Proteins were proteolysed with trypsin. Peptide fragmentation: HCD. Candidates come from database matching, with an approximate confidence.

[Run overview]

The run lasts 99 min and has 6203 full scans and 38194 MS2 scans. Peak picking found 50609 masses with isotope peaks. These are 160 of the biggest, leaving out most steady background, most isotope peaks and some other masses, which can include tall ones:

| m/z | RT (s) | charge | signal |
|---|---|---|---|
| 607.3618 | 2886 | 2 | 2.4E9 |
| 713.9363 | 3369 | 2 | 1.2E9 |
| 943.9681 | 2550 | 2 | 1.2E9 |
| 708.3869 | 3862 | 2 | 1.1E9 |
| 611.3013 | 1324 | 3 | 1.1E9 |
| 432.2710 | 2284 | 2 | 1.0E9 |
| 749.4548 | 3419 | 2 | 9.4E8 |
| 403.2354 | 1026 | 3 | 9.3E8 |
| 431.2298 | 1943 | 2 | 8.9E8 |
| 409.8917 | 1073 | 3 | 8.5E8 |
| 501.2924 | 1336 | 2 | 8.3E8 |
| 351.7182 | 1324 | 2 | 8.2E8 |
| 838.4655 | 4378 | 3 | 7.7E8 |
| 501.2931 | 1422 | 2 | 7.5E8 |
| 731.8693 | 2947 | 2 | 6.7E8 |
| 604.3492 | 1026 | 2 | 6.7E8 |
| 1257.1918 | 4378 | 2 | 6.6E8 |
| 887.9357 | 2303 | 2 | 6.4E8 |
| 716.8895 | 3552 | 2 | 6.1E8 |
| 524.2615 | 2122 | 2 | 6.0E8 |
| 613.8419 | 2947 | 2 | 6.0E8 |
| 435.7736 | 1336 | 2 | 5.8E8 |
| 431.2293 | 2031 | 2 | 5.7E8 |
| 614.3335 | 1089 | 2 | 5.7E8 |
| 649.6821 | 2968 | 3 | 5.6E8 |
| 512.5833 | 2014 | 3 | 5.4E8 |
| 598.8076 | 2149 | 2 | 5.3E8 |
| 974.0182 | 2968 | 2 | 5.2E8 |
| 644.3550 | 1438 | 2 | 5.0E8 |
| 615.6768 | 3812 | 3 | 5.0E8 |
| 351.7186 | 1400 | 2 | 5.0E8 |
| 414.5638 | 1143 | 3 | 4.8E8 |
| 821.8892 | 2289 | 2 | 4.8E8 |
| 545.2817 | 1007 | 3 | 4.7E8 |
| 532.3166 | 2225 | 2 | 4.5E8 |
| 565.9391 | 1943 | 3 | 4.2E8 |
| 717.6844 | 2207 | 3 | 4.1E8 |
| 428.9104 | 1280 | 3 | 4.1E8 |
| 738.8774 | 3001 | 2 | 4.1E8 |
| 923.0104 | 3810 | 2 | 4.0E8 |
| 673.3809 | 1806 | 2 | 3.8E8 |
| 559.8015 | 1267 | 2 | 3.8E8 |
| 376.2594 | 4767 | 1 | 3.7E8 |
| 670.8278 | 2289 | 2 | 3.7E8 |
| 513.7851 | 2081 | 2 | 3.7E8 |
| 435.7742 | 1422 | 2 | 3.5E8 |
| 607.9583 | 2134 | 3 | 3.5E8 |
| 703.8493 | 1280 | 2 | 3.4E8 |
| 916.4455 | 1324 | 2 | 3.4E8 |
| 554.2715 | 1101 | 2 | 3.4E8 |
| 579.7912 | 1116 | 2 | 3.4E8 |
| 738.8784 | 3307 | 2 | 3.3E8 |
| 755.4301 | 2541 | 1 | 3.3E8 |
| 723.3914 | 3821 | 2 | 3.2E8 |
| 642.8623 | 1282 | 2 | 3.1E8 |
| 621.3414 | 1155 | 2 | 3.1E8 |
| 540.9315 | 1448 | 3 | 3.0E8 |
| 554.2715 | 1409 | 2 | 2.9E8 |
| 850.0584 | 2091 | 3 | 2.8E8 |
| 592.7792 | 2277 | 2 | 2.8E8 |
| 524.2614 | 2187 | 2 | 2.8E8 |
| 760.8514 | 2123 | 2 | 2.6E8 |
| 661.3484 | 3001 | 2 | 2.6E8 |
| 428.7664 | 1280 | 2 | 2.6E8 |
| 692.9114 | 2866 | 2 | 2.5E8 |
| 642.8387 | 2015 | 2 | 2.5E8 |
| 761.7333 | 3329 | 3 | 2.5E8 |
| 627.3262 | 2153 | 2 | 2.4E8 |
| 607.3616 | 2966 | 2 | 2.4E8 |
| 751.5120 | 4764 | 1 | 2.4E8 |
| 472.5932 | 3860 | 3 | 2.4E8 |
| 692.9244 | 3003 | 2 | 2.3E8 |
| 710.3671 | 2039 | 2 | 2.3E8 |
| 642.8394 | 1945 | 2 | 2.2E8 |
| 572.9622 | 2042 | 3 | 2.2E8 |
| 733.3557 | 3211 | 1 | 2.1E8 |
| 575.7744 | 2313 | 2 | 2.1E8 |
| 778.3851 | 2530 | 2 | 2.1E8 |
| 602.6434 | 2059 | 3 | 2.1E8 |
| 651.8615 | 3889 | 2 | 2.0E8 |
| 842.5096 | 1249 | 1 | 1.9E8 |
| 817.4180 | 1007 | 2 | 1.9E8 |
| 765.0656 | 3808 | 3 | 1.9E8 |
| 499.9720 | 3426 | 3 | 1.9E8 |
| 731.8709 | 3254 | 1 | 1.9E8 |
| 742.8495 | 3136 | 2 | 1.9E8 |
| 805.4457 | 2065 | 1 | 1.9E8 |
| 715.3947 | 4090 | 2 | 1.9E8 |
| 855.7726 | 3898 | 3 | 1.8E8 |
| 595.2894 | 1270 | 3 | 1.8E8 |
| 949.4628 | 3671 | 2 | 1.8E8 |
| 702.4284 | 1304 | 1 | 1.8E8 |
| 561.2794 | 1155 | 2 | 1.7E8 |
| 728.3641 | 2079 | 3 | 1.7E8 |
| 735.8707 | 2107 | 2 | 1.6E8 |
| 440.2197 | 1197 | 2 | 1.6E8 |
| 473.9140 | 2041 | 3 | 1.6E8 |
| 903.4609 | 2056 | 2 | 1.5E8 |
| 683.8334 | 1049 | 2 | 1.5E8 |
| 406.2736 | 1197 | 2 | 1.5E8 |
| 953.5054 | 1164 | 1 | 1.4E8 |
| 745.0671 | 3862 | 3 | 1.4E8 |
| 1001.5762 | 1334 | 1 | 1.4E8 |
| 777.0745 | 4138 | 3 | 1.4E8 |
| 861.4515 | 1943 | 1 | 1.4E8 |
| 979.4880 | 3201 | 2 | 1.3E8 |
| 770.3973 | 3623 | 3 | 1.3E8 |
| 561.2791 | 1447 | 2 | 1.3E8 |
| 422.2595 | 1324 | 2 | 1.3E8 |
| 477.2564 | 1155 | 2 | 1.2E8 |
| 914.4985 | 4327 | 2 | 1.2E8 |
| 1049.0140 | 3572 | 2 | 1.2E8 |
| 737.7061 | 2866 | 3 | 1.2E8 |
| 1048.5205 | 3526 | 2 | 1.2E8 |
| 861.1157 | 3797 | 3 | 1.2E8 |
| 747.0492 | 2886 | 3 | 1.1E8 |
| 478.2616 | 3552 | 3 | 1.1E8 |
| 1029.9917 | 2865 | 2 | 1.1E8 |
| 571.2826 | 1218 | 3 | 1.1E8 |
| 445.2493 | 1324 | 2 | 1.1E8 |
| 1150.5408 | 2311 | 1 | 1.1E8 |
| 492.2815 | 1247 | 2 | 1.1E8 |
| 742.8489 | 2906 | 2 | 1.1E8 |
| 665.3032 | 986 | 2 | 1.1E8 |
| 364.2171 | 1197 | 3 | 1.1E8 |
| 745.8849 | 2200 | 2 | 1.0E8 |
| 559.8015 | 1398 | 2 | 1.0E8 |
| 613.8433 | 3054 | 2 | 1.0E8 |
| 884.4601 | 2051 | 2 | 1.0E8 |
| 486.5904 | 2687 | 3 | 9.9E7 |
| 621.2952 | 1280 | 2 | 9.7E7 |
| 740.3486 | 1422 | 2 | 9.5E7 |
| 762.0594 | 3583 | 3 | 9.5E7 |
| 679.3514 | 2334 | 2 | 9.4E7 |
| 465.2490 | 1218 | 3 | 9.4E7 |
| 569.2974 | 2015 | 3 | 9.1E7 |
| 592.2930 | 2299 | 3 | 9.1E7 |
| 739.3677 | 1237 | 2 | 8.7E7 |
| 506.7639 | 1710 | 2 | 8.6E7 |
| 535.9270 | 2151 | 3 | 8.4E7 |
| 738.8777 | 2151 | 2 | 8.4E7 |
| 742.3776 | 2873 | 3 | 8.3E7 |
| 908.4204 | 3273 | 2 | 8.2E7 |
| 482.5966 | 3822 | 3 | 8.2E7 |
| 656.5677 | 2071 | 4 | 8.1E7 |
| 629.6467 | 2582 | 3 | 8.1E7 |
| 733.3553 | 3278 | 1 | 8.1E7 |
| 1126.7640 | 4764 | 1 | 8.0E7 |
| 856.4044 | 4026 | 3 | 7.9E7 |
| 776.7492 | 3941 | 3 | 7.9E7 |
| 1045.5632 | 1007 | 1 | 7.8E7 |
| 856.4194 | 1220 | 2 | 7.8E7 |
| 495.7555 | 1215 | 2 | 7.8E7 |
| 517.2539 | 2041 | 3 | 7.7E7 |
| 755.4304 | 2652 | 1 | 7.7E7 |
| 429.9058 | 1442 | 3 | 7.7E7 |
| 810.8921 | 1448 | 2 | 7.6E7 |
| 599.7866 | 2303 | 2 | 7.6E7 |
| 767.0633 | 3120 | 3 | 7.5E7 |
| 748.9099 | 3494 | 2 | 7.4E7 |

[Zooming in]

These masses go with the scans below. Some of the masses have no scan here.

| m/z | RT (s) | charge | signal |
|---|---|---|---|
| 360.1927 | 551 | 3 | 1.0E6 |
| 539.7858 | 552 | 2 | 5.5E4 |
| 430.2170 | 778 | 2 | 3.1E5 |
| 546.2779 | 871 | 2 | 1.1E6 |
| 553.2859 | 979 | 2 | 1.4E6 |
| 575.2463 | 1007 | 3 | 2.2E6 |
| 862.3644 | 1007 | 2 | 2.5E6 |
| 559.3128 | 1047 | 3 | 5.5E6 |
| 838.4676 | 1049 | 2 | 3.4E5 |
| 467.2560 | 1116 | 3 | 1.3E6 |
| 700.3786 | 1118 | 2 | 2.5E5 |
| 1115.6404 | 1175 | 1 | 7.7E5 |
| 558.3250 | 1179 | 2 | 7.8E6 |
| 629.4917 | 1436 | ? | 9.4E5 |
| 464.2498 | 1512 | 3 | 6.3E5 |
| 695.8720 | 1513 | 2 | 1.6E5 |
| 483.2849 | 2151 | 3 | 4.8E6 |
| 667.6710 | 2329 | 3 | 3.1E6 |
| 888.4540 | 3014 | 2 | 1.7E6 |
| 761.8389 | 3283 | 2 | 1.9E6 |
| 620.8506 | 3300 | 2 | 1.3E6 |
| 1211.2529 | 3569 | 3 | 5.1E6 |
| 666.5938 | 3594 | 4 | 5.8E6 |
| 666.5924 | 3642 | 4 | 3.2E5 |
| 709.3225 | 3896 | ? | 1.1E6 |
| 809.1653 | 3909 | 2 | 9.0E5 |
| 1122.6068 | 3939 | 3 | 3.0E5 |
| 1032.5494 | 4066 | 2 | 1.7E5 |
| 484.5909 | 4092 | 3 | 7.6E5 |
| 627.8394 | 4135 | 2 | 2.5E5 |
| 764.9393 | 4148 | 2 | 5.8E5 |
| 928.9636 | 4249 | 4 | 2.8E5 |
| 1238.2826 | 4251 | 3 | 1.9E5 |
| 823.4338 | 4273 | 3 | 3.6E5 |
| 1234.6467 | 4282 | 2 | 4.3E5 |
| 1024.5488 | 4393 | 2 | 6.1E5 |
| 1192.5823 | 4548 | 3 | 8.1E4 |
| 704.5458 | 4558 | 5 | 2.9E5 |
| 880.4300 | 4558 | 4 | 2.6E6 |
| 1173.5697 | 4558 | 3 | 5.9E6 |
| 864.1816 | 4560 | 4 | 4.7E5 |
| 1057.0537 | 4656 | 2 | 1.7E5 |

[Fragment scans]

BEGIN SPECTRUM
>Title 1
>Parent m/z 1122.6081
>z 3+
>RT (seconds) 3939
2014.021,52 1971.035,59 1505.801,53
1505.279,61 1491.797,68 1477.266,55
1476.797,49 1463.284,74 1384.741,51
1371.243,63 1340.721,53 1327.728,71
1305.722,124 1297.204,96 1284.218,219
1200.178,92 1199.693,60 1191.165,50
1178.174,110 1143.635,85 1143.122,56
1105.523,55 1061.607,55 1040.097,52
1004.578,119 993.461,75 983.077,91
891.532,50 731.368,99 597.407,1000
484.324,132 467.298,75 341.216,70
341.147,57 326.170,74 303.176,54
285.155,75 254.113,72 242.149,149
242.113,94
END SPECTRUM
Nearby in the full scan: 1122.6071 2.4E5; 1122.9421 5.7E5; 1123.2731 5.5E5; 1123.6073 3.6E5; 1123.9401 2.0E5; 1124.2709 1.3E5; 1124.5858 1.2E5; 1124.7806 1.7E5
Possible identities:
- [Carbamyl]-LNIGPSSSPDIYNPEAGRIKTVTSLDLPVLR, 30%
Fragment ions:
242.113	GPS internal
254.113	b2-NH3
285.155	NIG internal
326.170	PDI internal
341.147	NPE internal
467.298	y4-NH3
484.324	y4
597.407	y5
983.077	y18^2
993.461	b10-H2O
1040.097	y19^2
1178.174	y21^2
1284.218	y23^2
1327.728	y24^2
1371.243	y25^2
1463.284	y27^2
1491.797	y28^2

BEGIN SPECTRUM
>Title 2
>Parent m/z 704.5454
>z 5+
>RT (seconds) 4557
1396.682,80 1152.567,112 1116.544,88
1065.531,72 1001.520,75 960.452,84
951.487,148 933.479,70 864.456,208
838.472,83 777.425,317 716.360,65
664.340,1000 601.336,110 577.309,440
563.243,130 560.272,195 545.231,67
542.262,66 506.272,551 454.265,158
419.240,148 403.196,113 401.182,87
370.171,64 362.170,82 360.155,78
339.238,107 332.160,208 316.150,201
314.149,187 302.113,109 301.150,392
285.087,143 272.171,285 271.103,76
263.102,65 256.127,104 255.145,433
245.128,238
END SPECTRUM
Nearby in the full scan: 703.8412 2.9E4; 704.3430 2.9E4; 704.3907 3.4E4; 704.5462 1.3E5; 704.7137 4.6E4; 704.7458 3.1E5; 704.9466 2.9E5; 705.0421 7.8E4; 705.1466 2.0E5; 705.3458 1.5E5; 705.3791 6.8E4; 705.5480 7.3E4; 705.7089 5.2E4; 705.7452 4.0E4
Possible identities:
- SNVFDPFSLDVWDPLKDFPFSNSSLSASFPR, 90%
Fragment ions:
245.128	y4-NH3^2
255.145	y2-NH3
263.102	FD internal
272.171	y2
301.150	b3
302.113	WD internal
314.149	PFS-H2O internal
316.150	SLD internal
332.160	PFS internal
339.238	PLK internal
360.155	FDP internal
362.170	VFD internal
401.182	DVW internal
403.196	ASFP internal
419.240	y3
454.265	DPLK internal
506.272	y4
545.231	b5-H2O
560.272	PFSLD internal
563.243	b5
577.309	y5
601.336	PLKDF internal
664.340	y6
777.425	y7
864.456	y8
933.479	y9-H2O
951.487	y9
1065.531	y10
1152.567	y11
1396.682	y13

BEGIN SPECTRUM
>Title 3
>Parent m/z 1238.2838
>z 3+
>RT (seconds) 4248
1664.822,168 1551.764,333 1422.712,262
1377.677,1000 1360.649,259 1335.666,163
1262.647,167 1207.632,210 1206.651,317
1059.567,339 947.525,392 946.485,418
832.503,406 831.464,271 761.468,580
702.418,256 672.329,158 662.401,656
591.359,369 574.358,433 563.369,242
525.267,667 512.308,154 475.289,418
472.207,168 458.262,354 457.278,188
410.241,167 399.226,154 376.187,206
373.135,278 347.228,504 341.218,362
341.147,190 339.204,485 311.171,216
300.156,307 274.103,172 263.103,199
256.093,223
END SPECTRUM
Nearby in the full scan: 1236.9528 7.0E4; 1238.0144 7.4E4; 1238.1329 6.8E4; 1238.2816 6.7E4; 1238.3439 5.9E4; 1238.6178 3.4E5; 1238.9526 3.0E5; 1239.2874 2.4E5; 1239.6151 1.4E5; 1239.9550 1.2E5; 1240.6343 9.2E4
Possible identities:
- LLNLHAVADSNNDPQLADFIESEFLDEQVQSIK, 99%
Fragment ions:
256.093	ADS-H2O internal
263.103	DF internal
274.103	ADS internal
300.156	LAD internal
339.204	PQL internal
341.147	DPQ internal
341.218	b3
347.228	y3
373.135	DEQ internal
376.187	DFI internal
410.241	PQLA internal
457.278	y4-H2O
458.262	y4-NH3
472.207	DEQV internal
475.289	y4
525.267	PQLAD internal
563.369	a5
574.358	y5
591.359	b5
662.401	b6
702.418	y6
761.468	b7
831.464	y7
832.503	b8
946.485	y8
947.525	b9
1059.567	y9
1206.651	y10
1262.647	b12
1335.666	y11
1360.649	b13-NH3
1377.677	b13
1422.712	y12
1551.764	y13
1664.822	y14

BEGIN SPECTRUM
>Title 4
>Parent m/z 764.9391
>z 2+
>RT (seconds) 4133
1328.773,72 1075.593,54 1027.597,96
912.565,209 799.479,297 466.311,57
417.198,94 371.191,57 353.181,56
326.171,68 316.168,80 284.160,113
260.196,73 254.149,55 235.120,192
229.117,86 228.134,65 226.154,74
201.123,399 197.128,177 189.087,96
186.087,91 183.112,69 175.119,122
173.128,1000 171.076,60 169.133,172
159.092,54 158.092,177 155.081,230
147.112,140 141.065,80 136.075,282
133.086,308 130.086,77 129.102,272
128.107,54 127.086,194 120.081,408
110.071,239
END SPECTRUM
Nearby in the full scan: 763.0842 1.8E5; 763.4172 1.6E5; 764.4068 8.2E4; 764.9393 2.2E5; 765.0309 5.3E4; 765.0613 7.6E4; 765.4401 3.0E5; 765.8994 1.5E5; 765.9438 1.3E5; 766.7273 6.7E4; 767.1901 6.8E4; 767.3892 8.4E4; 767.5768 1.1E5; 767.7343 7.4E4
Possible identities:
- SIGPVEQLALNFIK, 60%
Fragment ions:
120.081	F immonium
129.102	y1-H2O
130.086	y1-NH3
147.112	y1
173.128	a2
183.112	b2-H2O
201.123	b2
254.149	GPV internal
260.196	y2
326.171	PVE internal
353.181	EQL-H2O internal
371.191	EQL internal
1328.773	y12

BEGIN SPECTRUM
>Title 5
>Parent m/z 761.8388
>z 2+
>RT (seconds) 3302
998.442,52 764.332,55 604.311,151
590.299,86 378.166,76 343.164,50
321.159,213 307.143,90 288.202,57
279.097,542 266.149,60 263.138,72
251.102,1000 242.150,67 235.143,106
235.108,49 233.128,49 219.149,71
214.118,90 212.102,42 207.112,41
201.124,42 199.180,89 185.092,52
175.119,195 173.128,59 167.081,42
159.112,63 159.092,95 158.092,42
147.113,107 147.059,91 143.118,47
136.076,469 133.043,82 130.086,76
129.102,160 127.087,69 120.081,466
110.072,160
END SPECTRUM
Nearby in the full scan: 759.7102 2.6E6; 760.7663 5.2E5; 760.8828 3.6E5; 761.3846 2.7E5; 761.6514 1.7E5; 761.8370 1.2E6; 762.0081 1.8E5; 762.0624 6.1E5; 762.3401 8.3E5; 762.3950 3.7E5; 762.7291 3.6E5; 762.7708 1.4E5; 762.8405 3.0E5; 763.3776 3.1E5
Possible identities:
- DYVFSFC[Carbamidomethyl]PSVC[Propionamide]K, 90%
Fragment ions:
120.081	F immonium
129.102	y1-H2O
130.086	y1-NH3
133.043	C(cam) immonium
136.076	Y immonium
147.113	y1
167.081	PS-H2O internal
185.092	PS internal
207.112	FS-CO internal
235.108	FS internal
235.143	YV-CO internal
251.102	a2
263.138	YV internal
279.097	b2
321.159	y2
378.166	b3
604.311	y5
998.442	y8

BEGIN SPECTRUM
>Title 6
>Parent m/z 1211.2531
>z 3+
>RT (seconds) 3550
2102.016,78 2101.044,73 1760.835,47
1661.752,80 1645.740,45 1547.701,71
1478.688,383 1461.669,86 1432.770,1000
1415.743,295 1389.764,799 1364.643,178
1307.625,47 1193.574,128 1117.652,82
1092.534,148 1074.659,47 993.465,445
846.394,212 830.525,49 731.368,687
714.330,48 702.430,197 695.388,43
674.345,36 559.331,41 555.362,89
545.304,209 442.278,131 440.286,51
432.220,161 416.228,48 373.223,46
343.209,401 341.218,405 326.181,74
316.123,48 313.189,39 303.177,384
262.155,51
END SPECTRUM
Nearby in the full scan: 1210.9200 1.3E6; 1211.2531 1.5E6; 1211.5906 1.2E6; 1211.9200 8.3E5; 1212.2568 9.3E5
Possible identities:
- ETGRSRGFGFVTMTNEAEMNEAIAALDGQSLNGR selected as M+2, 55%
Fragment ions:
674.345	y6
731.368	y7
846.394	y8
1478.688	b28^2

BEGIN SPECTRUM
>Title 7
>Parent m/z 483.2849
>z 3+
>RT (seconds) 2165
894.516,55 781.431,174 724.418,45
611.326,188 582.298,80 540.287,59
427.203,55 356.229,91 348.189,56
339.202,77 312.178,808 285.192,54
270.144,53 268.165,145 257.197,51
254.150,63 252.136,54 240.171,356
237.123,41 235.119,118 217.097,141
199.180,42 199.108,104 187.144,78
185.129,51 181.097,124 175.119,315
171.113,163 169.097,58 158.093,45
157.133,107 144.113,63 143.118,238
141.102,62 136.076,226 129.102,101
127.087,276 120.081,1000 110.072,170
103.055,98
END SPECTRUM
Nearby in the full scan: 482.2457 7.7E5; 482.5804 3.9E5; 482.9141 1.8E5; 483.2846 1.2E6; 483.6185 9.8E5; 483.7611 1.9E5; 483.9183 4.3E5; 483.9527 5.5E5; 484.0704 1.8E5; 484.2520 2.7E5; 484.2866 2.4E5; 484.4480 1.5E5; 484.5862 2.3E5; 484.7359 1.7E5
Possible identities:
- K[Carbamyl]LAPTIGIAIDHR, 55%
- [Carbamyl]-KLAPTIGIAIDHR, 30%
The site of the modification is ambiguous.
Fragment ions for the leading candidate:
110.072	H immonium
144.113	a1
158.093	y1-NH3
175.119	y1
252.136	APT-H2O internal
257.197	a2
268.165	b2-NH3
270.144	APT internal
285.192	b2
312.178	y2
339.202	b3-NH3
356.229	b3
427.203	y3
540.287	y4
611.326	y5
724.418	precursor^2
781.431	y7
894.516	y8

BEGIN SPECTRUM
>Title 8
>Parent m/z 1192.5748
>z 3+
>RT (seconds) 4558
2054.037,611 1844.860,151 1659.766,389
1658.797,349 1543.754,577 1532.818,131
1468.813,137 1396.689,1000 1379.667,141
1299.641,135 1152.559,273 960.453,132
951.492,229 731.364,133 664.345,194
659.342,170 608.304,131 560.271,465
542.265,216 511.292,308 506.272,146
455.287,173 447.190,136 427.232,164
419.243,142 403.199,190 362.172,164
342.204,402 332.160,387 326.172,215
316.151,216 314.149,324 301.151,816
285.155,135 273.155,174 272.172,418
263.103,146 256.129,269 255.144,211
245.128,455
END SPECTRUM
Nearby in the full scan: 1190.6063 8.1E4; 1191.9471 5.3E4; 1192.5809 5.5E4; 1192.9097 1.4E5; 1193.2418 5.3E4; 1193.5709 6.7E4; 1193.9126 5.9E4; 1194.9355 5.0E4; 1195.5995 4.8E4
Possible identities: unidentified

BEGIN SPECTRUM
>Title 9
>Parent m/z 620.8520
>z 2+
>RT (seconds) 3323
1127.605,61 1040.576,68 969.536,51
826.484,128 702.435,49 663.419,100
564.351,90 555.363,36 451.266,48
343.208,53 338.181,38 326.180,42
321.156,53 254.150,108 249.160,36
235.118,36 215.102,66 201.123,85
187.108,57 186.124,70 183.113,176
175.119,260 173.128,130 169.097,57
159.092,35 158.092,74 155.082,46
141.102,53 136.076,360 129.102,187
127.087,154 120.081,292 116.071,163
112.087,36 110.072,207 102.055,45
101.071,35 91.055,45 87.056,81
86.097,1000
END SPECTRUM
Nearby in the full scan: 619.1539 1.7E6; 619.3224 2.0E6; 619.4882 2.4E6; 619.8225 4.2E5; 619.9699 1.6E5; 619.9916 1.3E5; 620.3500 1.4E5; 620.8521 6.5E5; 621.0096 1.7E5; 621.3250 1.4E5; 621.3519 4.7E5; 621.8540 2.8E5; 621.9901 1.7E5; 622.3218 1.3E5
Possible identities:
- LSAE[Methyl]YVLLYR, 90%
Fragment ions:
86.097	L/I immonium
112.087	R-NH3 immonium
136.076	Y immonium
158.092	y1-NH3
173.128	a2
175.119	y1
183.113	b2-H2O
187.108	AE[Methyl]-CO internal
201.123	b2
215.102	AE[Methyl] internal
254.150	b3-H2O
321.156	y2-NH3
338.181	y2
451.266	y3
564.351	y4
663.419	y5
826.484	y6
969.536	y7
1040.576	y8
1127.605	y9

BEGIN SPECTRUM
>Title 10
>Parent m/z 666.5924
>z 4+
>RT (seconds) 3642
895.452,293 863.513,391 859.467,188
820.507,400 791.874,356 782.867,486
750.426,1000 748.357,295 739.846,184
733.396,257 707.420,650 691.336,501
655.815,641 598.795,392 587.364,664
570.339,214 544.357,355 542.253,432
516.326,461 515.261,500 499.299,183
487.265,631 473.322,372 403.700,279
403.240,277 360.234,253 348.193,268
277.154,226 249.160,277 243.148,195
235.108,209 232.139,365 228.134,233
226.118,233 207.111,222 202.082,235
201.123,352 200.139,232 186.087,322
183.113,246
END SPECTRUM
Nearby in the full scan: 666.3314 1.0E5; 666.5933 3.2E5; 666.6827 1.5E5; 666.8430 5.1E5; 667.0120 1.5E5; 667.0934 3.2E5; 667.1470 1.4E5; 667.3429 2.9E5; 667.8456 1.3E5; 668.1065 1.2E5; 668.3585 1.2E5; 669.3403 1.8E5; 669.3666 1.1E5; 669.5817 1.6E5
Possible identities: no confident match

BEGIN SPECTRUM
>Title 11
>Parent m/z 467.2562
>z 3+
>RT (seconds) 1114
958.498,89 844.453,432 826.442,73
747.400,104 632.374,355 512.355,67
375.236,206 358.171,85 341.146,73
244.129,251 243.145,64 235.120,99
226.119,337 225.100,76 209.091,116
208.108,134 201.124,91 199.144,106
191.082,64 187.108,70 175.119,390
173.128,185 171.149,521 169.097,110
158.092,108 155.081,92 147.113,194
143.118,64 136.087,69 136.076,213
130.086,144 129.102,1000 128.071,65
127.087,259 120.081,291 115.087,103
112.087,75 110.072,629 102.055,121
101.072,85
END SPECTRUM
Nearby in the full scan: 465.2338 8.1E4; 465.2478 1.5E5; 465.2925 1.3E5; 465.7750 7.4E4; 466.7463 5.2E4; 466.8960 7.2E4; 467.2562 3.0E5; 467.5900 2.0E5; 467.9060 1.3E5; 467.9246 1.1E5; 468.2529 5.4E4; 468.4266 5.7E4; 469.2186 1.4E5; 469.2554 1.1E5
Possible identities:
- VVDKNPDGSISIR, 99%
Fragment ions:
112.087	R-NH3 immonium
158.092	y1-NH3
171.149	a2
175.119	y1
199.144	b2
358.171	DKN internal
375.236	y3
632.374	y6
747.400	y7
826.442	y8-H2O
844.453	y8
958.498	y9

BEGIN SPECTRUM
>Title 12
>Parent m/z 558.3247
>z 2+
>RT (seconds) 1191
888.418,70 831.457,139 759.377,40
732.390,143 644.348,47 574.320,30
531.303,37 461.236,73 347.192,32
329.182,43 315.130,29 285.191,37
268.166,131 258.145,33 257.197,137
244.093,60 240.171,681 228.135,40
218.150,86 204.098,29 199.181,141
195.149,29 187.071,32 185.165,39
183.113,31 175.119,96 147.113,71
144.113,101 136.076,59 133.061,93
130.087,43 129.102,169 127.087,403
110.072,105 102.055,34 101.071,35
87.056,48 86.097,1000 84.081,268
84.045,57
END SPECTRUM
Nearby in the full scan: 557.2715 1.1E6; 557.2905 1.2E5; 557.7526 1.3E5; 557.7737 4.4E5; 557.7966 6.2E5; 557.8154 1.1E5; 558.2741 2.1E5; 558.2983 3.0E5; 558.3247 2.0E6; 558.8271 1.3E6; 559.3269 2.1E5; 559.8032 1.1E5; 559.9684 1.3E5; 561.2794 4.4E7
Possible identities:
- K[Carbamyl]IVGTLNEAK, 85%
Fragment ions:
84.045	E-H2O immonium
84.081	K-NH3 immonium
86.097	L/I immonium
87.056	N immonium
102.055	E immonium
129.102	y1-H2O
130.087	y1-NH3
144.113	a1
147.113	y1
218.150	y2
228.135	LN internal
244.093	NE internal
257.197	a2
258.145	VGT internal
268.166	b2-NH3
285.191	b2
315.130	NEA internal
329.182	y3-H2O
347.192	y3
461.236	y4
574.320	y5
732.390	y7
831.457	y8

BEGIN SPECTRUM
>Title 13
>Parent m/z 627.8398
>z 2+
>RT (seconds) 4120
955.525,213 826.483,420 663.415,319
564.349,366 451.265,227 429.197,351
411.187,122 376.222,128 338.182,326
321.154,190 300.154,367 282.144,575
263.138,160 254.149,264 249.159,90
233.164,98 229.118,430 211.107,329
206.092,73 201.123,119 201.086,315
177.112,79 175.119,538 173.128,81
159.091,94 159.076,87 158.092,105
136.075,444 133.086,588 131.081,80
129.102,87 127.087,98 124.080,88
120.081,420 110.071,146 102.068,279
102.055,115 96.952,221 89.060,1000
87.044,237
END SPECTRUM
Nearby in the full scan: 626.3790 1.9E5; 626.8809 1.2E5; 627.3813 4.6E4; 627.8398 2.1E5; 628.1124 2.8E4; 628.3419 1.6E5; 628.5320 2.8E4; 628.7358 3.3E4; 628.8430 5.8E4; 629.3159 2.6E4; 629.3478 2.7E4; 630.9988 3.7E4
Against scan 9, the neutral mass is about 13.98 Da heavier. The peaks in common include that scan's y1, y2, y3, y4, y5 and y6.
Possible identities:
- [Formyl]-LSAEYVLLYR, 90%
Fragment ions:
102.055	E immonium
131.081	SA-CO internal
136.075	Y immonium
158.092	y1-NH3
159.076	SA internal
175.119	y1
201.086	AE internal
201.123	a2
211.107	b2-H2O
229.118	b2
263.138	YV internal
282.144	b3-H2O
300.154	b3
321.154	y2-NH3
338.182	y2
376.222	YVL internal
411.187	b4-H2O
429.197	b4
451.265	y3
564.349	y4
663.415	y5
826.483	y6
955.525	y7

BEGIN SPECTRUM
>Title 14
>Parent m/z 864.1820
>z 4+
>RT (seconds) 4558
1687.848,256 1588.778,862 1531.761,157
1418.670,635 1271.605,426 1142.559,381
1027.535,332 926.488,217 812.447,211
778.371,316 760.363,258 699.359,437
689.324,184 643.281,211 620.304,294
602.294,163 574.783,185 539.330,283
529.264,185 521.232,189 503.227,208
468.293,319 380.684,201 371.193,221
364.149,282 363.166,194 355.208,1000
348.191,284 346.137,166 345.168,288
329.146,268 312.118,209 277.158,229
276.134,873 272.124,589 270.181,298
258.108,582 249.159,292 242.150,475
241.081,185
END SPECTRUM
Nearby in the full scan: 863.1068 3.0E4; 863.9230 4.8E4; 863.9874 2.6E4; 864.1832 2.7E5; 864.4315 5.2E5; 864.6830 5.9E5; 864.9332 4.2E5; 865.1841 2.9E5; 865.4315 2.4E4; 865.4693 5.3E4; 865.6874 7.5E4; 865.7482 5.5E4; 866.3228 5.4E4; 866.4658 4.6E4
Possible identities:
- FQSSAVSALQEAAEAYLVGLFEDTNLC[Carbamidomethyl]AIHAK, 50%
- FQSSAVSALQEAAEAYLVGLFEDTNIC[Carbamidomethyl]AIHAK, 50%
The I/L forms fit the peaks equally well.
Fragment ions for the leading candidate:
242.150	LQ internal
258.108	QE internal
270.181	LVG internal
272.124	EAA internal
276.134	b2
329.146	QEA internal
346.137	b3-NH3
348.191	AYL internal
355.208	y3
363.166	b3
364.149	EAY internal
371.193	LQE internal
468.293	y4
503.227	b5-H2O
521.232	b5
539.330	y5
602.294	b6-H2O
620.304	b6
689.324	b7-H2O
699.359	y6
760.363	b8-H2O
778.371	b8
812.447	y7
926.488	y8
1027.535	y9
1142.559	y10
1271.605	y11
1418.670	y12
1531.761	y13
1588.778	y14
1687.848	y15

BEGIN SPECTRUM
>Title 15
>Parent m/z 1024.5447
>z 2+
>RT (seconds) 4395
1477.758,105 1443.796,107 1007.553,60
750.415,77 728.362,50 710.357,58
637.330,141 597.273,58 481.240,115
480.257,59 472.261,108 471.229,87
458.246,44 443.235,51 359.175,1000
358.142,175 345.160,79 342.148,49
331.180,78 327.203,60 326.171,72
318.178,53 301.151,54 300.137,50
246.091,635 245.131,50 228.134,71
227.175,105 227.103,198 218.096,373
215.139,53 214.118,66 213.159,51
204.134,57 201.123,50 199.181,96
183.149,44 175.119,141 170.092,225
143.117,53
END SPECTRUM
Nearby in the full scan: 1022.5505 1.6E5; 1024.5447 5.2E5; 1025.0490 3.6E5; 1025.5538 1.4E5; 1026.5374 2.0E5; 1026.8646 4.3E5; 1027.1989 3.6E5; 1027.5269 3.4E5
Possible identities:
- NMIIVPEMIGSIIGVYNGK, 90%
Fragment ions:
199.181	II-CO internal
201.123	SI internal
204.134	y2
213.159	IV internal
218.096	a2
227.103	PE internal
227.175	II internal
245.131	MI internal
246.091	b2
301.151	y3-NH3
318.178	y3
326.171	VPE internal
331.180	a3
342.148	b3-NH3
358.142	PEM internal
359.175	b3
471.229	PEMI internal
472.261	b4
481.240	y4
637.330	y6
750.415	y7
1007.553	y10

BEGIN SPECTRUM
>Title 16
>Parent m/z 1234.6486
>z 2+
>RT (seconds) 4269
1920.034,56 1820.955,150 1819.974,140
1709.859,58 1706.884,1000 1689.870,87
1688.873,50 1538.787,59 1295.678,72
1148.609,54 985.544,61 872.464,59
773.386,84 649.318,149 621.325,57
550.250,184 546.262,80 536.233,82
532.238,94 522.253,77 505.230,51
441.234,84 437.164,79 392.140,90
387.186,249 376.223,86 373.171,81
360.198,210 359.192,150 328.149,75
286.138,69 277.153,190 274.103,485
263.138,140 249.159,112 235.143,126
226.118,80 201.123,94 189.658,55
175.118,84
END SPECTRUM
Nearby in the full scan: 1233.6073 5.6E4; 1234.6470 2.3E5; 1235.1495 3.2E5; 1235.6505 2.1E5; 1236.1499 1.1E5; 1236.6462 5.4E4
Possible identities:
- TGDIYVIPAGSVFYLVNIGEGQR, 99%
Fragment ions:
175.118	y1
226.118	PAG internal
235.143	YV-CO internal
249.159	IY-CO internal
263.138	YV internal
274.103	b3
277.153	IY internal
286.138	GDI internal
359.192	a4
360.198	y3
376.223	IYV internal
387.186	b4
522.253	a5
532.238	b5-H2O
546.262	y5
550.250	b5
621.325	a6
649.318	b6
773.386	y7
872.464	y8
985.544	y9
1148.609	y10
1295.678	y11
1538.787	y14
1688.873	y16-H2O
1689.870	y16-NH3
1706.884	y16
1819.974	y17

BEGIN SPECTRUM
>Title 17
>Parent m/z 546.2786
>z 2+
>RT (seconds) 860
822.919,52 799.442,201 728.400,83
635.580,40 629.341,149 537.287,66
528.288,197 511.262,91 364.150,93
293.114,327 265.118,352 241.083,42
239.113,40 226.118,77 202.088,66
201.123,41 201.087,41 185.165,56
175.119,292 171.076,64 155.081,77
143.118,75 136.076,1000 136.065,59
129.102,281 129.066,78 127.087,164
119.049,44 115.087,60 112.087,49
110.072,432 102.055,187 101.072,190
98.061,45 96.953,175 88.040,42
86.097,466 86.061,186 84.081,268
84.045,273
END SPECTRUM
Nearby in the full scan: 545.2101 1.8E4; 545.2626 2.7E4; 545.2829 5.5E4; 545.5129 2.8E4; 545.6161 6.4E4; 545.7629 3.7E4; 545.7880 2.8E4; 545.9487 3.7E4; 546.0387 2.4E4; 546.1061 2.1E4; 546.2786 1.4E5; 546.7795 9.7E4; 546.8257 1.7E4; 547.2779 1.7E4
Possible identities:
- YEAVTPQQR, 99%
Fragment ions:
84.045	E-H2O immonium
101.072	Q immonium
102.055	E immonium
112.087	R-NH3 immonium
136.076	Y immonium
175.119	y1
201.087	EA internal
201.123	VT internal
226.118	PQ internal
265.118	a2
293.114	b2
364.150	b3
511.262	y4-NH3
528.288	y4
629.341	y5
728.400	y6
799.442	y7

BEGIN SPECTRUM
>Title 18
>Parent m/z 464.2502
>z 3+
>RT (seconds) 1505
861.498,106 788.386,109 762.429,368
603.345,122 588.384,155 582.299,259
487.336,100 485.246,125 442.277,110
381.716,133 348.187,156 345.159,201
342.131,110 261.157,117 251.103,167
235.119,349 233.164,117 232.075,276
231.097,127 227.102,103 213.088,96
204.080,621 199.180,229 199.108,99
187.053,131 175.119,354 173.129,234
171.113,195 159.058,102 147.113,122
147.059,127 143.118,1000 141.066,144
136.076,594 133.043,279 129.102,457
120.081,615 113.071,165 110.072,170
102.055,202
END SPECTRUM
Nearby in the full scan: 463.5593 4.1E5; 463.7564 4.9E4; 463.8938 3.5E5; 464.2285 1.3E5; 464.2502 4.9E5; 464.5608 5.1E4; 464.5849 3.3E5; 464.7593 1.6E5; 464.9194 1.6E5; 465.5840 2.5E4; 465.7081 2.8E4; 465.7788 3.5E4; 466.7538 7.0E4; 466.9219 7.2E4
Possible identities:
- GLEETIC[Carbamidomethyl]TAKLR, 85%
Fragment ions:
102.055	E immonium
133.043	C(cam) immonium
143.118	a2
171.113	b2
175.119	y1
487.336	y4
588.384	y5
861.498	y7

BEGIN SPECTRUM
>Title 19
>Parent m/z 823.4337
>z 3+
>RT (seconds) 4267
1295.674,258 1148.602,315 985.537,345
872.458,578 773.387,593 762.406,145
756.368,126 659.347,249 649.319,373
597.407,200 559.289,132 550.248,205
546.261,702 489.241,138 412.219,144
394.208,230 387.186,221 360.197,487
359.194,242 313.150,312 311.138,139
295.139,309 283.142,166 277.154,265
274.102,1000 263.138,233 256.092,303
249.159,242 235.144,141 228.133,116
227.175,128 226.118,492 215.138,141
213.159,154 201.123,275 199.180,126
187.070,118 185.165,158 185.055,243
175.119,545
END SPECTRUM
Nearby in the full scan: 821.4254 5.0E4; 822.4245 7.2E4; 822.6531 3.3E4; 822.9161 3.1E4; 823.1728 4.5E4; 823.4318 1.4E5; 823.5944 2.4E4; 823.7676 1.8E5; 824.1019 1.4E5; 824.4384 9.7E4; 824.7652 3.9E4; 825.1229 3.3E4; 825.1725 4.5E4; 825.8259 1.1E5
The same neutral mass as scan 16, in a different charge state and at about the same time. Recurring here: scan 16's y1, y3, y5, y7, y8, y9, y10 and y11.
Possible identities:
- TGDIYVIPAGSVFYLVNIGEGQR, 99%
Fragment ions:
175.119	y1
185.165	VI-CO internal
187.070	GE internal
213.159	VI internal
226.118	PAG internal
228.133	NI internal
235.144	YV-CO internal
249.159	IY-CO internal
256.092	b3-H2O
263.138	YV internal
274.102	b3
277.154	IY internal
283.142	FY-CO internal
311.138	FY internal
313.150	PAGS internal
359.194	a4
360.197	y3
387.186	b4
412.219	PAGSV internal
489.241	y4
546.261	y5
550.248	b5
559.289	PAGSVF internal
649.319	b6
659.347	y6
756.368	y7-NH3
762.406	b7
773.387	y7
872.458	y8
985.537	y9
1148.602	y10
1295.674	y11

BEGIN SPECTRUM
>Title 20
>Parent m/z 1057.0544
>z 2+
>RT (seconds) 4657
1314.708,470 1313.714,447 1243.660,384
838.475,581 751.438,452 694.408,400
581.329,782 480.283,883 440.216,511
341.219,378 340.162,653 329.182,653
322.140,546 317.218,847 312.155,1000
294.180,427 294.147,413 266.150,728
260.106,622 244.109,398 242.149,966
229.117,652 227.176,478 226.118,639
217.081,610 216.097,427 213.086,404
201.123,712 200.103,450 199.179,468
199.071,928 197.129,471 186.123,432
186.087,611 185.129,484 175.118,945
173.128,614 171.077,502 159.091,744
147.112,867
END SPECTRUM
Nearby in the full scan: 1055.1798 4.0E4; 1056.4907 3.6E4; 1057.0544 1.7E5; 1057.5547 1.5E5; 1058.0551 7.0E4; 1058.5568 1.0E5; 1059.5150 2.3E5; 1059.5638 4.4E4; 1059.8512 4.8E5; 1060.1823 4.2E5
Possible identities:
- ESLQWGVAAGLYSGLTYGLK, 90%
Fragment ions:
147.112	y1
159.091	W immonium
199.071	b2-H2O
200.103	AAG internal
217.081	b2
242.149	VAA internal
312.155	b3-H2O
317.218	y3
322.140	TYG internal
329.182	SLQ internal
440.216	b4-H2O
480.283	y4
581.329	y5
694.408	y6
751.438	y7
838.475	y8
1313.714	y13
1314.708	y13+i

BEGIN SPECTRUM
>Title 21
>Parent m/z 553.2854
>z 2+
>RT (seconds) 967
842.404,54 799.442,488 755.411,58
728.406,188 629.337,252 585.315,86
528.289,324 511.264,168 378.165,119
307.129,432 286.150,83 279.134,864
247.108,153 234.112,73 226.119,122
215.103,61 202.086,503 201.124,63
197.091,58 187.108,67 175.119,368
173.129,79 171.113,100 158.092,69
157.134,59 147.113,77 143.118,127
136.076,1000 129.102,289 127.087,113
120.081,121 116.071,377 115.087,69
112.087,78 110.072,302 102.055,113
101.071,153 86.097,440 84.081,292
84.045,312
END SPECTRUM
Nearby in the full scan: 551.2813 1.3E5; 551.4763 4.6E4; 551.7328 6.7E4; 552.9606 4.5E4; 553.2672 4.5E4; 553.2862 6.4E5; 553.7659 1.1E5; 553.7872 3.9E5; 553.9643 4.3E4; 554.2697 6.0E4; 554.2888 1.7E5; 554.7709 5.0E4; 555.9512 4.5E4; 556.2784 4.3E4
Relative to scan 17, the neutral mass is about 14.01 Da heavier. The peaks in common include that scan's y1, y4, y5, y6 and y7. Shifted by that mass: scan 17's b2 to 307.129, b3 to 378.165.
Possible identities:
- YE[Methyl]AVTPQQR, 90%
Fragment ions:
84.045	Q-NH3 immonium
101.071	Q immonium
112.087	R-NH3 immonium
136.076	Y immonium
143.118	AV-CO internal
158.092	y1-NH3
171.113	AV internal
173.129	VT-CO internal
175.119	y1
187.108	E[Methyl]A-CO internal
197.091	E[Methyl]A-H2O internal
201.124	VT internal
215.103	E[Methyl]A internal
226.119	PQ internal
279.134	a2
286.150	y2-NH3
307.129	b2
378.165	b3
511.264	y4-NH3
528.289	y4
629.337	y5
728.406	y6
799.442	y7

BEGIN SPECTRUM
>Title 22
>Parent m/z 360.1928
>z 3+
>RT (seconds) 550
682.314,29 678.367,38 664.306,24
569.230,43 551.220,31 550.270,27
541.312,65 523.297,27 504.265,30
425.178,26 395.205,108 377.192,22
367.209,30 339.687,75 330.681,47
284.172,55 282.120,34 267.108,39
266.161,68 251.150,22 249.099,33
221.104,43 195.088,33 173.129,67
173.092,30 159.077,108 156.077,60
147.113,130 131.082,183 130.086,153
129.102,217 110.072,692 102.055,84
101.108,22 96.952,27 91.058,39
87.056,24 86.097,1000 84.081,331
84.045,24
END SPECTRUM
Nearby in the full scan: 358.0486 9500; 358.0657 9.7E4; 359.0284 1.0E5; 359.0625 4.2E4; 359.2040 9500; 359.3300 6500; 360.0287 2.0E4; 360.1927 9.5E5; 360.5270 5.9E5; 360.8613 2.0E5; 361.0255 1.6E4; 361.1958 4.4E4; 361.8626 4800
Possible identities:
- LSAEHGSLHK, 99%
Fragment ions:
84.045	E-H2O immonium
84.081	K-NH3 immonium
86.097	L/I immonium
101.108	K immonium
102.055	E immonium
110.072	H immonium
129.102	y1-H2O
130.086	y1-NH3
131.082	SA-CO internal
147.113	y1
159.077	SA internal
173.129	a2
195.088	HG internal
249.099	EH-H2O internal
251.150	LH internal
266.161	y2-H2O
267.108	EH internal
282.120	HGS internal
284.172	y2
330.681	y6-H2O^2
339.687	y6^2
395.205	y7-H2O^2
425.178	SAEH internal
523.297	y5-H2O
541.312	y5
664.306	b7-H2O
678.367	y6
682.314	b7

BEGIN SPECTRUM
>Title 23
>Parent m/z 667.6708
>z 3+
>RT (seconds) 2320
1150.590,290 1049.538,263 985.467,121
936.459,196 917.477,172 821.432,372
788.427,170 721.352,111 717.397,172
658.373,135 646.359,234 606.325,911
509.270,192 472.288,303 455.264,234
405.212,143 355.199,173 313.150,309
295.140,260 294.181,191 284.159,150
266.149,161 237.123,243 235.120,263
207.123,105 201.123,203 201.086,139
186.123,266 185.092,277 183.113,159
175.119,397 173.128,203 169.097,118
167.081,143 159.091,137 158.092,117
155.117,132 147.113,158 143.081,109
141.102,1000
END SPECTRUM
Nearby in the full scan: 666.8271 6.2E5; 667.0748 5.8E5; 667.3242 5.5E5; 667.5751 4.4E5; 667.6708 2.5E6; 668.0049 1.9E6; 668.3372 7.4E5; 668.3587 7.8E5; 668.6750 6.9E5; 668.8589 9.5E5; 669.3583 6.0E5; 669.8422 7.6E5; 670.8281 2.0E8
Possible identities:
- KYAPSVAAEVTYDPSQFK, 99%
Fragment ions:
147.113	y1
266.149	PSV-H2O internal
284.159	PSV internal
294.181	y2
295.140	PSQ-H2O internal
313.150	PSQ internal
355.199	APSV internal
405.212	y3-NH3
509.270	y4
606.325	y5
646.359	b6
717.397	b7
721.352	y6
788.427	b8
917.477	b9
985.467	y8

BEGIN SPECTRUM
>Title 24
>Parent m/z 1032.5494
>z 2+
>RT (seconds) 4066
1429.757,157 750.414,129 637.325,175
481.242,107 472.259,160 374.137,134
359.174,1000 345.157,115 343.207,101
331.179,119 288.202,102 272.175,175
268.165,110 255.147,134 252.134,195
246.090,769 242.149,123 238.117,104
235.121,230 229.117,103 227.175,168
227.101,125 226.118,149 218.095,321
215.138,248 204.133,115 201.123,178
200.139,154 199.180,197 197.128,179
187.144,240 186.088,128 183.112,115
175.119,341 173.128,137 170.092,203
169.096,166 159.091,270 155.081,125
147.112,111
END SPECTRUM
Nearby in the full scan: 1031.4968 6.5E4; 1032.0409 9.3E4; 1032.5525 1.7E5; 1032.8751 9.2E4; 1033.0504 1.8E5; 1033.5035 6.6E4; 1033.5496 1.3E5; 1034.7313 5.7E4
Compared with scan 15, the neutral mass is about 16.01 Da heavier. Shared peaks include scan 15's b2, b3, b4, y2, y4, y6 and y7.
Possible identities:
- NMIIVPEM[Oxidation]IGSIIGVYNGK, 90%
Fragment ions:
147.112	y1
204.133	y2
218.095	a2
246.090	b2
331.179	a3
359.174	b3
374.137	PEM[Oxidation] internal
472.259	b4
481.242	y4
637.325	y6
750.414	y7
1429.757	y14-CH4SO

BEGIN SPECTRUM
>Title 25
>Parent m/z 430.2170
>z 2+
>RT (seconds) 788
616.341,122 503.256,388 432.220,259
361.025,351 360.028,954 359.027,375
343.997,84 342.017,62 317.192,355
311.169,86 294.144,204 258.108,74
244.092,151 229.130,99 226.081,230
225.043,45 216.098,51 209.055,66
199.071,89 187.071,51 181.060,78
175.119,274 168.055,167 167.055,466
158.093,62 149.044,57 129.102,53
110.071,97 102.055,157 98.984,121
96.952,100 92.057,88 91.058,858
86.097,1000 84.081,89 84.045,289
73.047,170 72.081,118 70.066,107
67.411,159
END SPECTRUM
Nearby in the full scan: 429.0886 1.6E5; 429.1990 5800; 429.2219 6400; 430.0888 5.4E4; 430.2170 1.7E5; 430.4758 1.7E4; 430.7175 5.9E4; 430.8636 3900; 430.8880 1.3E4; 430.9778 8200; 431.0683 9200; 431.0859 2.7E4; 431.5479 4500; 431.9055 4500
Possible identities:
- ENIADAAR, 99%
Fragment ions:
84.045	E-H2O immonium
86.097	L/I immonium
102.055	a1
158.093	y1-NH3
175.119	y1
216.098	a2
226.081	b2-H2O
229.130	y2-NH3
244.092	b2
258.108	ADA internal
317.192	y3
432.220	y4
503.256	y5
616.341	y6

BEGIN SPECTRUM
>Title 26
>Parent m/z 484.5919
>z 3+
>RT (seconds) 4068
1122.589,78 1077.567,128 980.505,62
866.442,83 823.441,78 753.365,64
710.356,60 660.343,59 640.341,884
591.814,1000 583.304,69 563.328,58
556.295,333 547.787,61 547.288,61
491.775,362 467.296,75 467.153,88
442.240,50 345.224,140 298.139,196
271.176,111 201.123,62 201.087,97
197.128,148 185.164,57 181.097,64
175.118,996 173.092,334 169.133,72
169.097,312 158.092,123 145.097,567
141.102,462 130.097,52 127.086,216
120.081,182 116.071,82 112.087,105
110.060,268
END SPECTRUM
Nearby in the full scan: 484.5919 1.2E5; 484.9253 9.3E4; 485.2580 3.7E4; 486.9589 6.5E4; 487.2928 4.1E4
Possible identities: no peptide assigned

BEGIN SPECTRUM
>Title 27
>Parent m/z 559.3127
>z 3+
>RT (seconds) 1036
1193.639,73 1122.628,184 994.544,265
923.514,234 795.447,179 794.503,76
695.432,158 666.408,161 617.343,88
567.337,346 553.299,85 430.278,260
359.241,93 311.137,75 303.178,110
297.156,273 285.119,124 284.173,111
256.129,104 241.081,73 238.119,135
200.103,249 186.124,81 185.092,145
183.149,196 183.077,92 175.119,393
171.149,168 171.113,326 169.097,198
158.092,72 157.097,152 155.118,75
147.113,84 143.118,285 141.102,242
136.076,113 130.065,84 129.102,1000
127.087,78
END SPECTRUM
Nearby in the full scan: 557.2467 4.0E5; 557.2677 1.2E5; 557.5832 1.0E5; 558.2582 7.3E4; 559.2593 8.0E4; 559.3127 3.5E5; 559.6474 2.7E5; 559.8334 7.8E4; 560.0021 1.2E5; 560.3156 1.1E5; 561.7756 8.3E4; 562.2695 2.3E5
Possible identities:
- VASPAQAQEVHAALRK, 90%
Fragment ions:
129.102	y1-H2O
143.118	a2
147.113	y1
171.113	b2
617.343	y11-NH3^2
695.432	y6
794.503	y7

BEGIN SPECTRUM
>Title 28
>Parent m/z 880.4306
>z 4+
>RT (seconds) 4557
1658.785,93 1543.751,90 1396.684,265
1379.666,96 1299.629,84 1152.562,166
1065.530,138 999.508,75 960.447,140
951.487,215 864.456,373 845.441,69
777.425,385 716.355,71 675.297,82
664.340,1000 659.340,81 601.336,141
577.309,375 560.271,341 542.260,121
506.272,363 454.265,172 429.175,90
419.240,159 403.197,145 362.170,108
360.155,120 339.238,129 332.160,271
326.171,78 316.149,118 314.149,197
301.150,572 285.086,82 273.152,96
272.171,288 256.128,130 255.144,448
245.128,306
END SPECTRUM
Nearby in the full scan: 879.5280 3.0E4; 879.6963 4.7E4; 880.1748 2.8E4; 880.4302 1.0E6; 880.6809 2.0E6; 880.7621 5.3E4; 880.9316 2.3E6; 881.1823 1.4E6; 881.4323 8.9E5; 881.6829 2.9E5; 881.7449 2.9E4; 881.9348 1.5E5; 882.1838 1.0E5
The same neutral mass as scan 2, at another charge and at about the same time. Shared peaks include scan 2's y5, y6, y7, y8, y9, y10, y11 and y13.
Possible identities:
- SNVFDPFSLDVWDPLKDFPFSNSSLSASFPR, 99%
Fragment ions:
245.128	y4-NH3^2
255.144	y2-NH3
272.171	y2
273.152	a3
301.150	b3
314.149	PFS-H2O internal
316.149	SLD internal
326.171	DPL internal
332.160	PFS internal
339.238	PLK internal
360.155	FDP internal
362.170	VFD internal
403.197	ASFP internal
419.240	y3
454.265	DPLK internal
506.272	y4
560.271	PFSLD internal
577.309	y5
601.336	PLKDF internal
659.340	PFSLDV internal
664.340	y6
777.425	y7
864.456	y8
951.487	y9
1065.530	y10
1152.562	y11
1299.629	y12
1379.666	y13-NH3
1396.684	y13
1543.751	y14
1658.785	y15

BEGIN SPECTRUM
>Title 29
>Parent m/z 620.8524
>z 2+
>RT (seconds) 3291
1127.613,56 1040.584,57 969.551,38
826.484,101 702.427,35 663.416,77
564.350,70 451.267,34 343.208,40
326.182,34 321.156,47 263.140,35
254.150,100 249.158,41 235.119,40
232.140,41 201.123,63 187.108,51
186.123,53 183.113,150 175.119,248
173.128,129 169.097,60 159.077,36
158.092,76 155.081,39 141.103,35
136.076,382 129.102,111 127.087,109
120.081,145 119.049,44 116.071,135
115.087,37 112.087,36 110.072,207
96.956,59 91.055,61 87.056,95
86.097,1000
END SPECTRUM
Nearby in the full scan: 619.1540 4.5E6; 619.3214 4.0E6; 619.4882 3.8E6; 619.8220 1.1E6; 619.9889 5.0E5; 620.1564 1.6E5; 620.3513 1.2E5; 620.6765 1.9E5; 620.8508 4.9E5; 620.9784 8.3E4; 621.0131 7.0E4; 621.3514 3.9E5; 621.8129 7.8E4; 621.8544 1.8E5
The same precursor as scan 9. Recurring here: that scan's y1, y3, y4, y5, y6, y7, y8 and y9.
Possible identities:
- LSAE[Methyl]YVLLYR, 90%
Fragment ions:
86.097	L/I immonium
112.087	R-NH3 immonium
136.076	Y immonium
158.092	y1-NH3
159.077	SA internal
173.128	a2
175.119	y1
183.113	b2-H2O
201.123	b2
254.150	b3-H2O
263.140	YV internal
321.156	y2-NH3
451.267	y3
564.350	y4
663.416	y5
826.484	y6
969.551	y7
1040.584	y8
1127.613	y9

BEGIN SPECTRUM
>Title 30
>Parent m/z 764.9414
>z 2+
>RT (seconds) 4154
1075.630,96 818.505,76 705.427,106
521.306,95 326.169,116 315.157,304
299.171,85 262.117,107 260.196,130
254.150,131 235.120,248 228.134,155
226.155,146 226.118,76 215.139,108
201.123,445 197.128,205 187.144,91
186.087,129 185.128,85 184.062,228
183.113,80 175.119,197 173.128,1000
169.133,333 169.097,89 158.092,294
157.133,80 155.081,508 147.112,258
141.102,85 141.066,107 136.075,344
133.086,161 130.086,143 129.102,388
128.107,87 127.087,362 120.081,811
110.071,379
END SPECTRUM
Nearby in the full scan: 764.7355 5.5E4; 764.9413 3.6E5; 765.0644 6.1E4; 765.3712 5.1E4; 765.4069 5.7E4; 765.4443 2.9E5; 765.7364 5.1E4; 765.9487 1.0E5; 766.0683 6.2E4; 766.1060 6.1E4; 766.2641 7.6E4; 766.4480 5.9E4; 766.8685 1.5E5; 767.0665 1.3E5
Possible identities:
- SIGPVEQLALNFIK, 99%
Fragment ions:
120.081	F immonium
129.102	y1-H2O
130.086	y1-NH3
147.112	y1
173.128	a2
183.113	b2-H2O
201.123	b2
254.150	GPV internal
260.196	y2
299.171	ALN internal
326.169	PVE internal
521.306	y4
705.427	y6
818.505	y7

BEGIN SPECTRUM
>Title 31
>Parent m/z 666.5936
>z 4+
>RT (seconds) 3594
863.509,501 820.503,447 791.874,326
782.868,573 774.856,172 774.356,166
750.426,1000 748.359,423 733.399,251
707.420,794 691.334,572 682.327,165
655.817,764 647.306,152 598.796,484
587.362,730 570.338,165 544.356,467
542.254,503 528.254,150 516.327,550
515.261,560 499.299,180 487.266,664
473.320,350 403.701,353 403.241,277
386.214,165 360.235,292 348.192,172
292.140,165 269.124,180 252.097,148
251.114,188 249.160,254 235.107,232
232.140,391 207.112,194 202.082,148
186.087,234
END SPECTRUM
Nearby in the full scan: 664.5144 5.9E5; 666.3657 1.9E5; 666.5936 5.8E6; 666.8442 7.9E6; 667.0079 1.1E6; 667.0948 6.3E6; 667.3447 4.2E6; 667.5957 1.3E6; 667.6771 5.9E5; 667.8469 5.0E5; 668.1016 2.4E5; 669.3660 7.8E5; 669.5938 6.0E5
Possible identities:
- VELYQGLHDALHVGETNAENIGKR, 30%
- NIAASADATVIVVGANLLIEAESLDR, carrying a calcium ion in place of two protons (+37.947 Da) at an undetermined site, 15%
The evidence is split between these peptides.
Fragment ions for the leading candidate:
360.235	y3
473.320	y4
528.254	b9^2
570.338	y5-NH3
587.362	y5

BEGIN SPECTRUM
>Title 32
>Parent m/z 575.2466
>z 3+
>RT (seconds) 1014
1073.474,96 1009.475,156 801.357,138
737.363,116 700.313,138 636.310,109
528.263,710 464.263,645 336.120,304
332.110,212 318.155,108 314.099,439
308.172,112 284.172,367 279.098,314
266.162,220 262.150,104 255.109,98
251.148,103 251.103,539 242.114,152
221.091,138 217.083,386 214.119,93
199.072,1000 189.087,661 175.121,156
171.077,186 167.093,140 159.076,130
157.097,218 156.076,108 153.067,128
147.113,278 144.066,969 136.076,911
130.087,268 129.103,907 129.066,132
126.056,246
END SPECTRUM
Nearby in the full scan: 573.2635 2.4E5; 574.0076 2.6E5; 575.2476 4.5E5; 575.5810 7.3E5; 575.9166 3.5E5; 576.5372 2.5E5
Possible identities:
- DTDYGVGGGTTGDPM[Oxidation]HK, 98%
Fragment ions:
129.103	y1-H2O
130.087	y1-NH3
136.076	Y immonium
147.113	y1
157.097	GV internal
159.076	GT internal
189.087	a2
199.072	b2-H2O
214.119	GVG internal
217.083	b2
221.091	YG internal
251.103	DY-CO internal
266.162	y2-H2O
279.098	DY internal
284.172	y2
314.099	b3-H2O
332.110	b3
336.120	DYG internal
464.263	y4-CH4SO
528.263	y4
636.310	y6-CH4SO
700.313	y6
737.363	y7-CH4SO
801.357	y7
1009.475	y11-CH4SO
1073.474	y11

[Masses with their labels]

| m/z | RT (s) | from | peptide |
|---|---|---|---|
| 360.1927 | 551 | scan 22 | LSAEHGSLHK |
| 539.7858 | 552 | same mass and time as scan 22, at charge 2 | LSAEHGSLHK |
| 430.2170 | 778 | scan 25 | ENIADAAR |
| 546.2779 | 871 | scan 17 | YEAVTPQQR |
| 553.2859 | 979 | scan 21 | YE[Methyl]AVTPQQR |
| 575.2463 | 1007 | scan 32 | DTDYGVGGGTTGDPM[Oxidation]HK |
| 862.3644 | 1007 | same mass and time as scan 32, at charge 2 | DTDYGVGGGTTGDPM[Oxidation]HK |
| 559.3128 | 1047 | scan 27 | VASPAQAQEVHAALRK |
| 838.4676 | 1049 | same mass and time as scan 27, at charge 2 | VASPAQAQEVHAALRK |
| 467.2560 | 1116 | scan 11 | VVDKNPDGSISIR |
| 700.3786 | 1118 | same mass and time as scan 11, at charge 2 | VVDKNPDGSISIR |
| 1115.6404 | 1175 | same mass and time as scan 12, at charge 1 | K[Carbamyl]IVGTLNEAK |
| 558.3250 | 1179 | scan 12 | K[Carbamyl]IVGTLNEAK |
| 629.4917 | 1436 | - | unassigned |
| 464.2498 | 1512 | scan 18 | GLEETIC[Carbamidomethyl]TAKLR |
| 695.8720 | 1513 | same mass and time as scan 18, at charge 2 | GLEETIC[Carbamidomethyl]TAKLR |
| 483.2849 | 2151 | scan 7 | K[Carbamyl]LAPTIGIAIDHR (site uncertain) |
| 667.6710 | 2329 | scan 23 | KYAPSVAAEVTYDPSQFK |
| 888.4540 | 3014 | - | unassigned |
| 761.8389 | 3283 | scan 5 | DYVFSFC[Carbamidomethyl]PSVC[Propionamide]K |
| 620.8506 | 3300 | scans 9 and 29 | LSAE[Methyl]YVLLYR |
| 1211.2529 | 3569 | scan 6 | ETGRSRGFGFVTMTNEAEMNEAIAALDGQSLNGR selected as M+2 (uncertain) |
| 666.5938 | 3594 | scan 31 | VELYQGLHDALHVGETNAENIGKR (only a guess) |
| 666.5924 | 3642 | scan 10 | unassigned |
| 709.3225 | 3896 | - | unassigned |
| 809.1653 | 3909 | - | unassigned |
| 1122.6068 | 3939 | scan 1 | [Carbamyl]-LNIGPSSSPDIYNPEAGRIKTVTSLDLPVLR (only a guess) |
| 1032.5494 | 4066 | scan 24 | NMIIVPEM[Oxidation]IGSIIGVYNGK |
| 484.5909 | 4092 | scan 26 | unassigned |
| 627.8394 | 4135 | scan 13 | [Formyl]-LSAEYVLLYR |
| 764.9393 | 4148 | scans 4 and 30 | SIGPVEQLALNFIK |
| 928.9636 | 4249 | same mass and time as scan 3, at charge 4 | LLNLHAVADSNNDPQLADFIESEFLDEQVQSIK |
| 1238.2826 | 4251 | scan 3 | LLNLHAVADSNNDPQLADFIESEFLDEQVQSIK |
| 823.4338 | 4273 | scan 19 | TGDIYVIPAGSVFYLVNIGEGQR |
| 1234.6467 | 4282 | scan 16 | TGDIYVIPAGSVFYLVNIGEGQR |
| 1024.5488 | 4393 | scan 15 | NMIIVPEMIGSIIGVYNGK |
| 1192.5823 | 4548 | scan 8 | unassigned |
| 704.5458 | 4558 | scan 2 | SNVFDPFSLDVWDPLKDFPFSNSSLSASFPR |
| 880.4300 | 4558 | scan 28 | SNVFDPFSLDVWDPLKDFPFSNSSLSASFPR |
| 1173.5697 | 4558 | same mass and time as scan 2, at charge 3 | SNVFDPFSLDVWDPLKDFPFSNSSLSASFPR |
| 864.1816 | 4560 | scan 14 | FQSSAVSALQEAAEAYLVGLFEDTNLC[Carbamidomethyl]AIHAK (I or L uncertain) |
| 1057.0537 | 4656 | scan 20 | ESLQWGVAAGLYSGLTYGLK |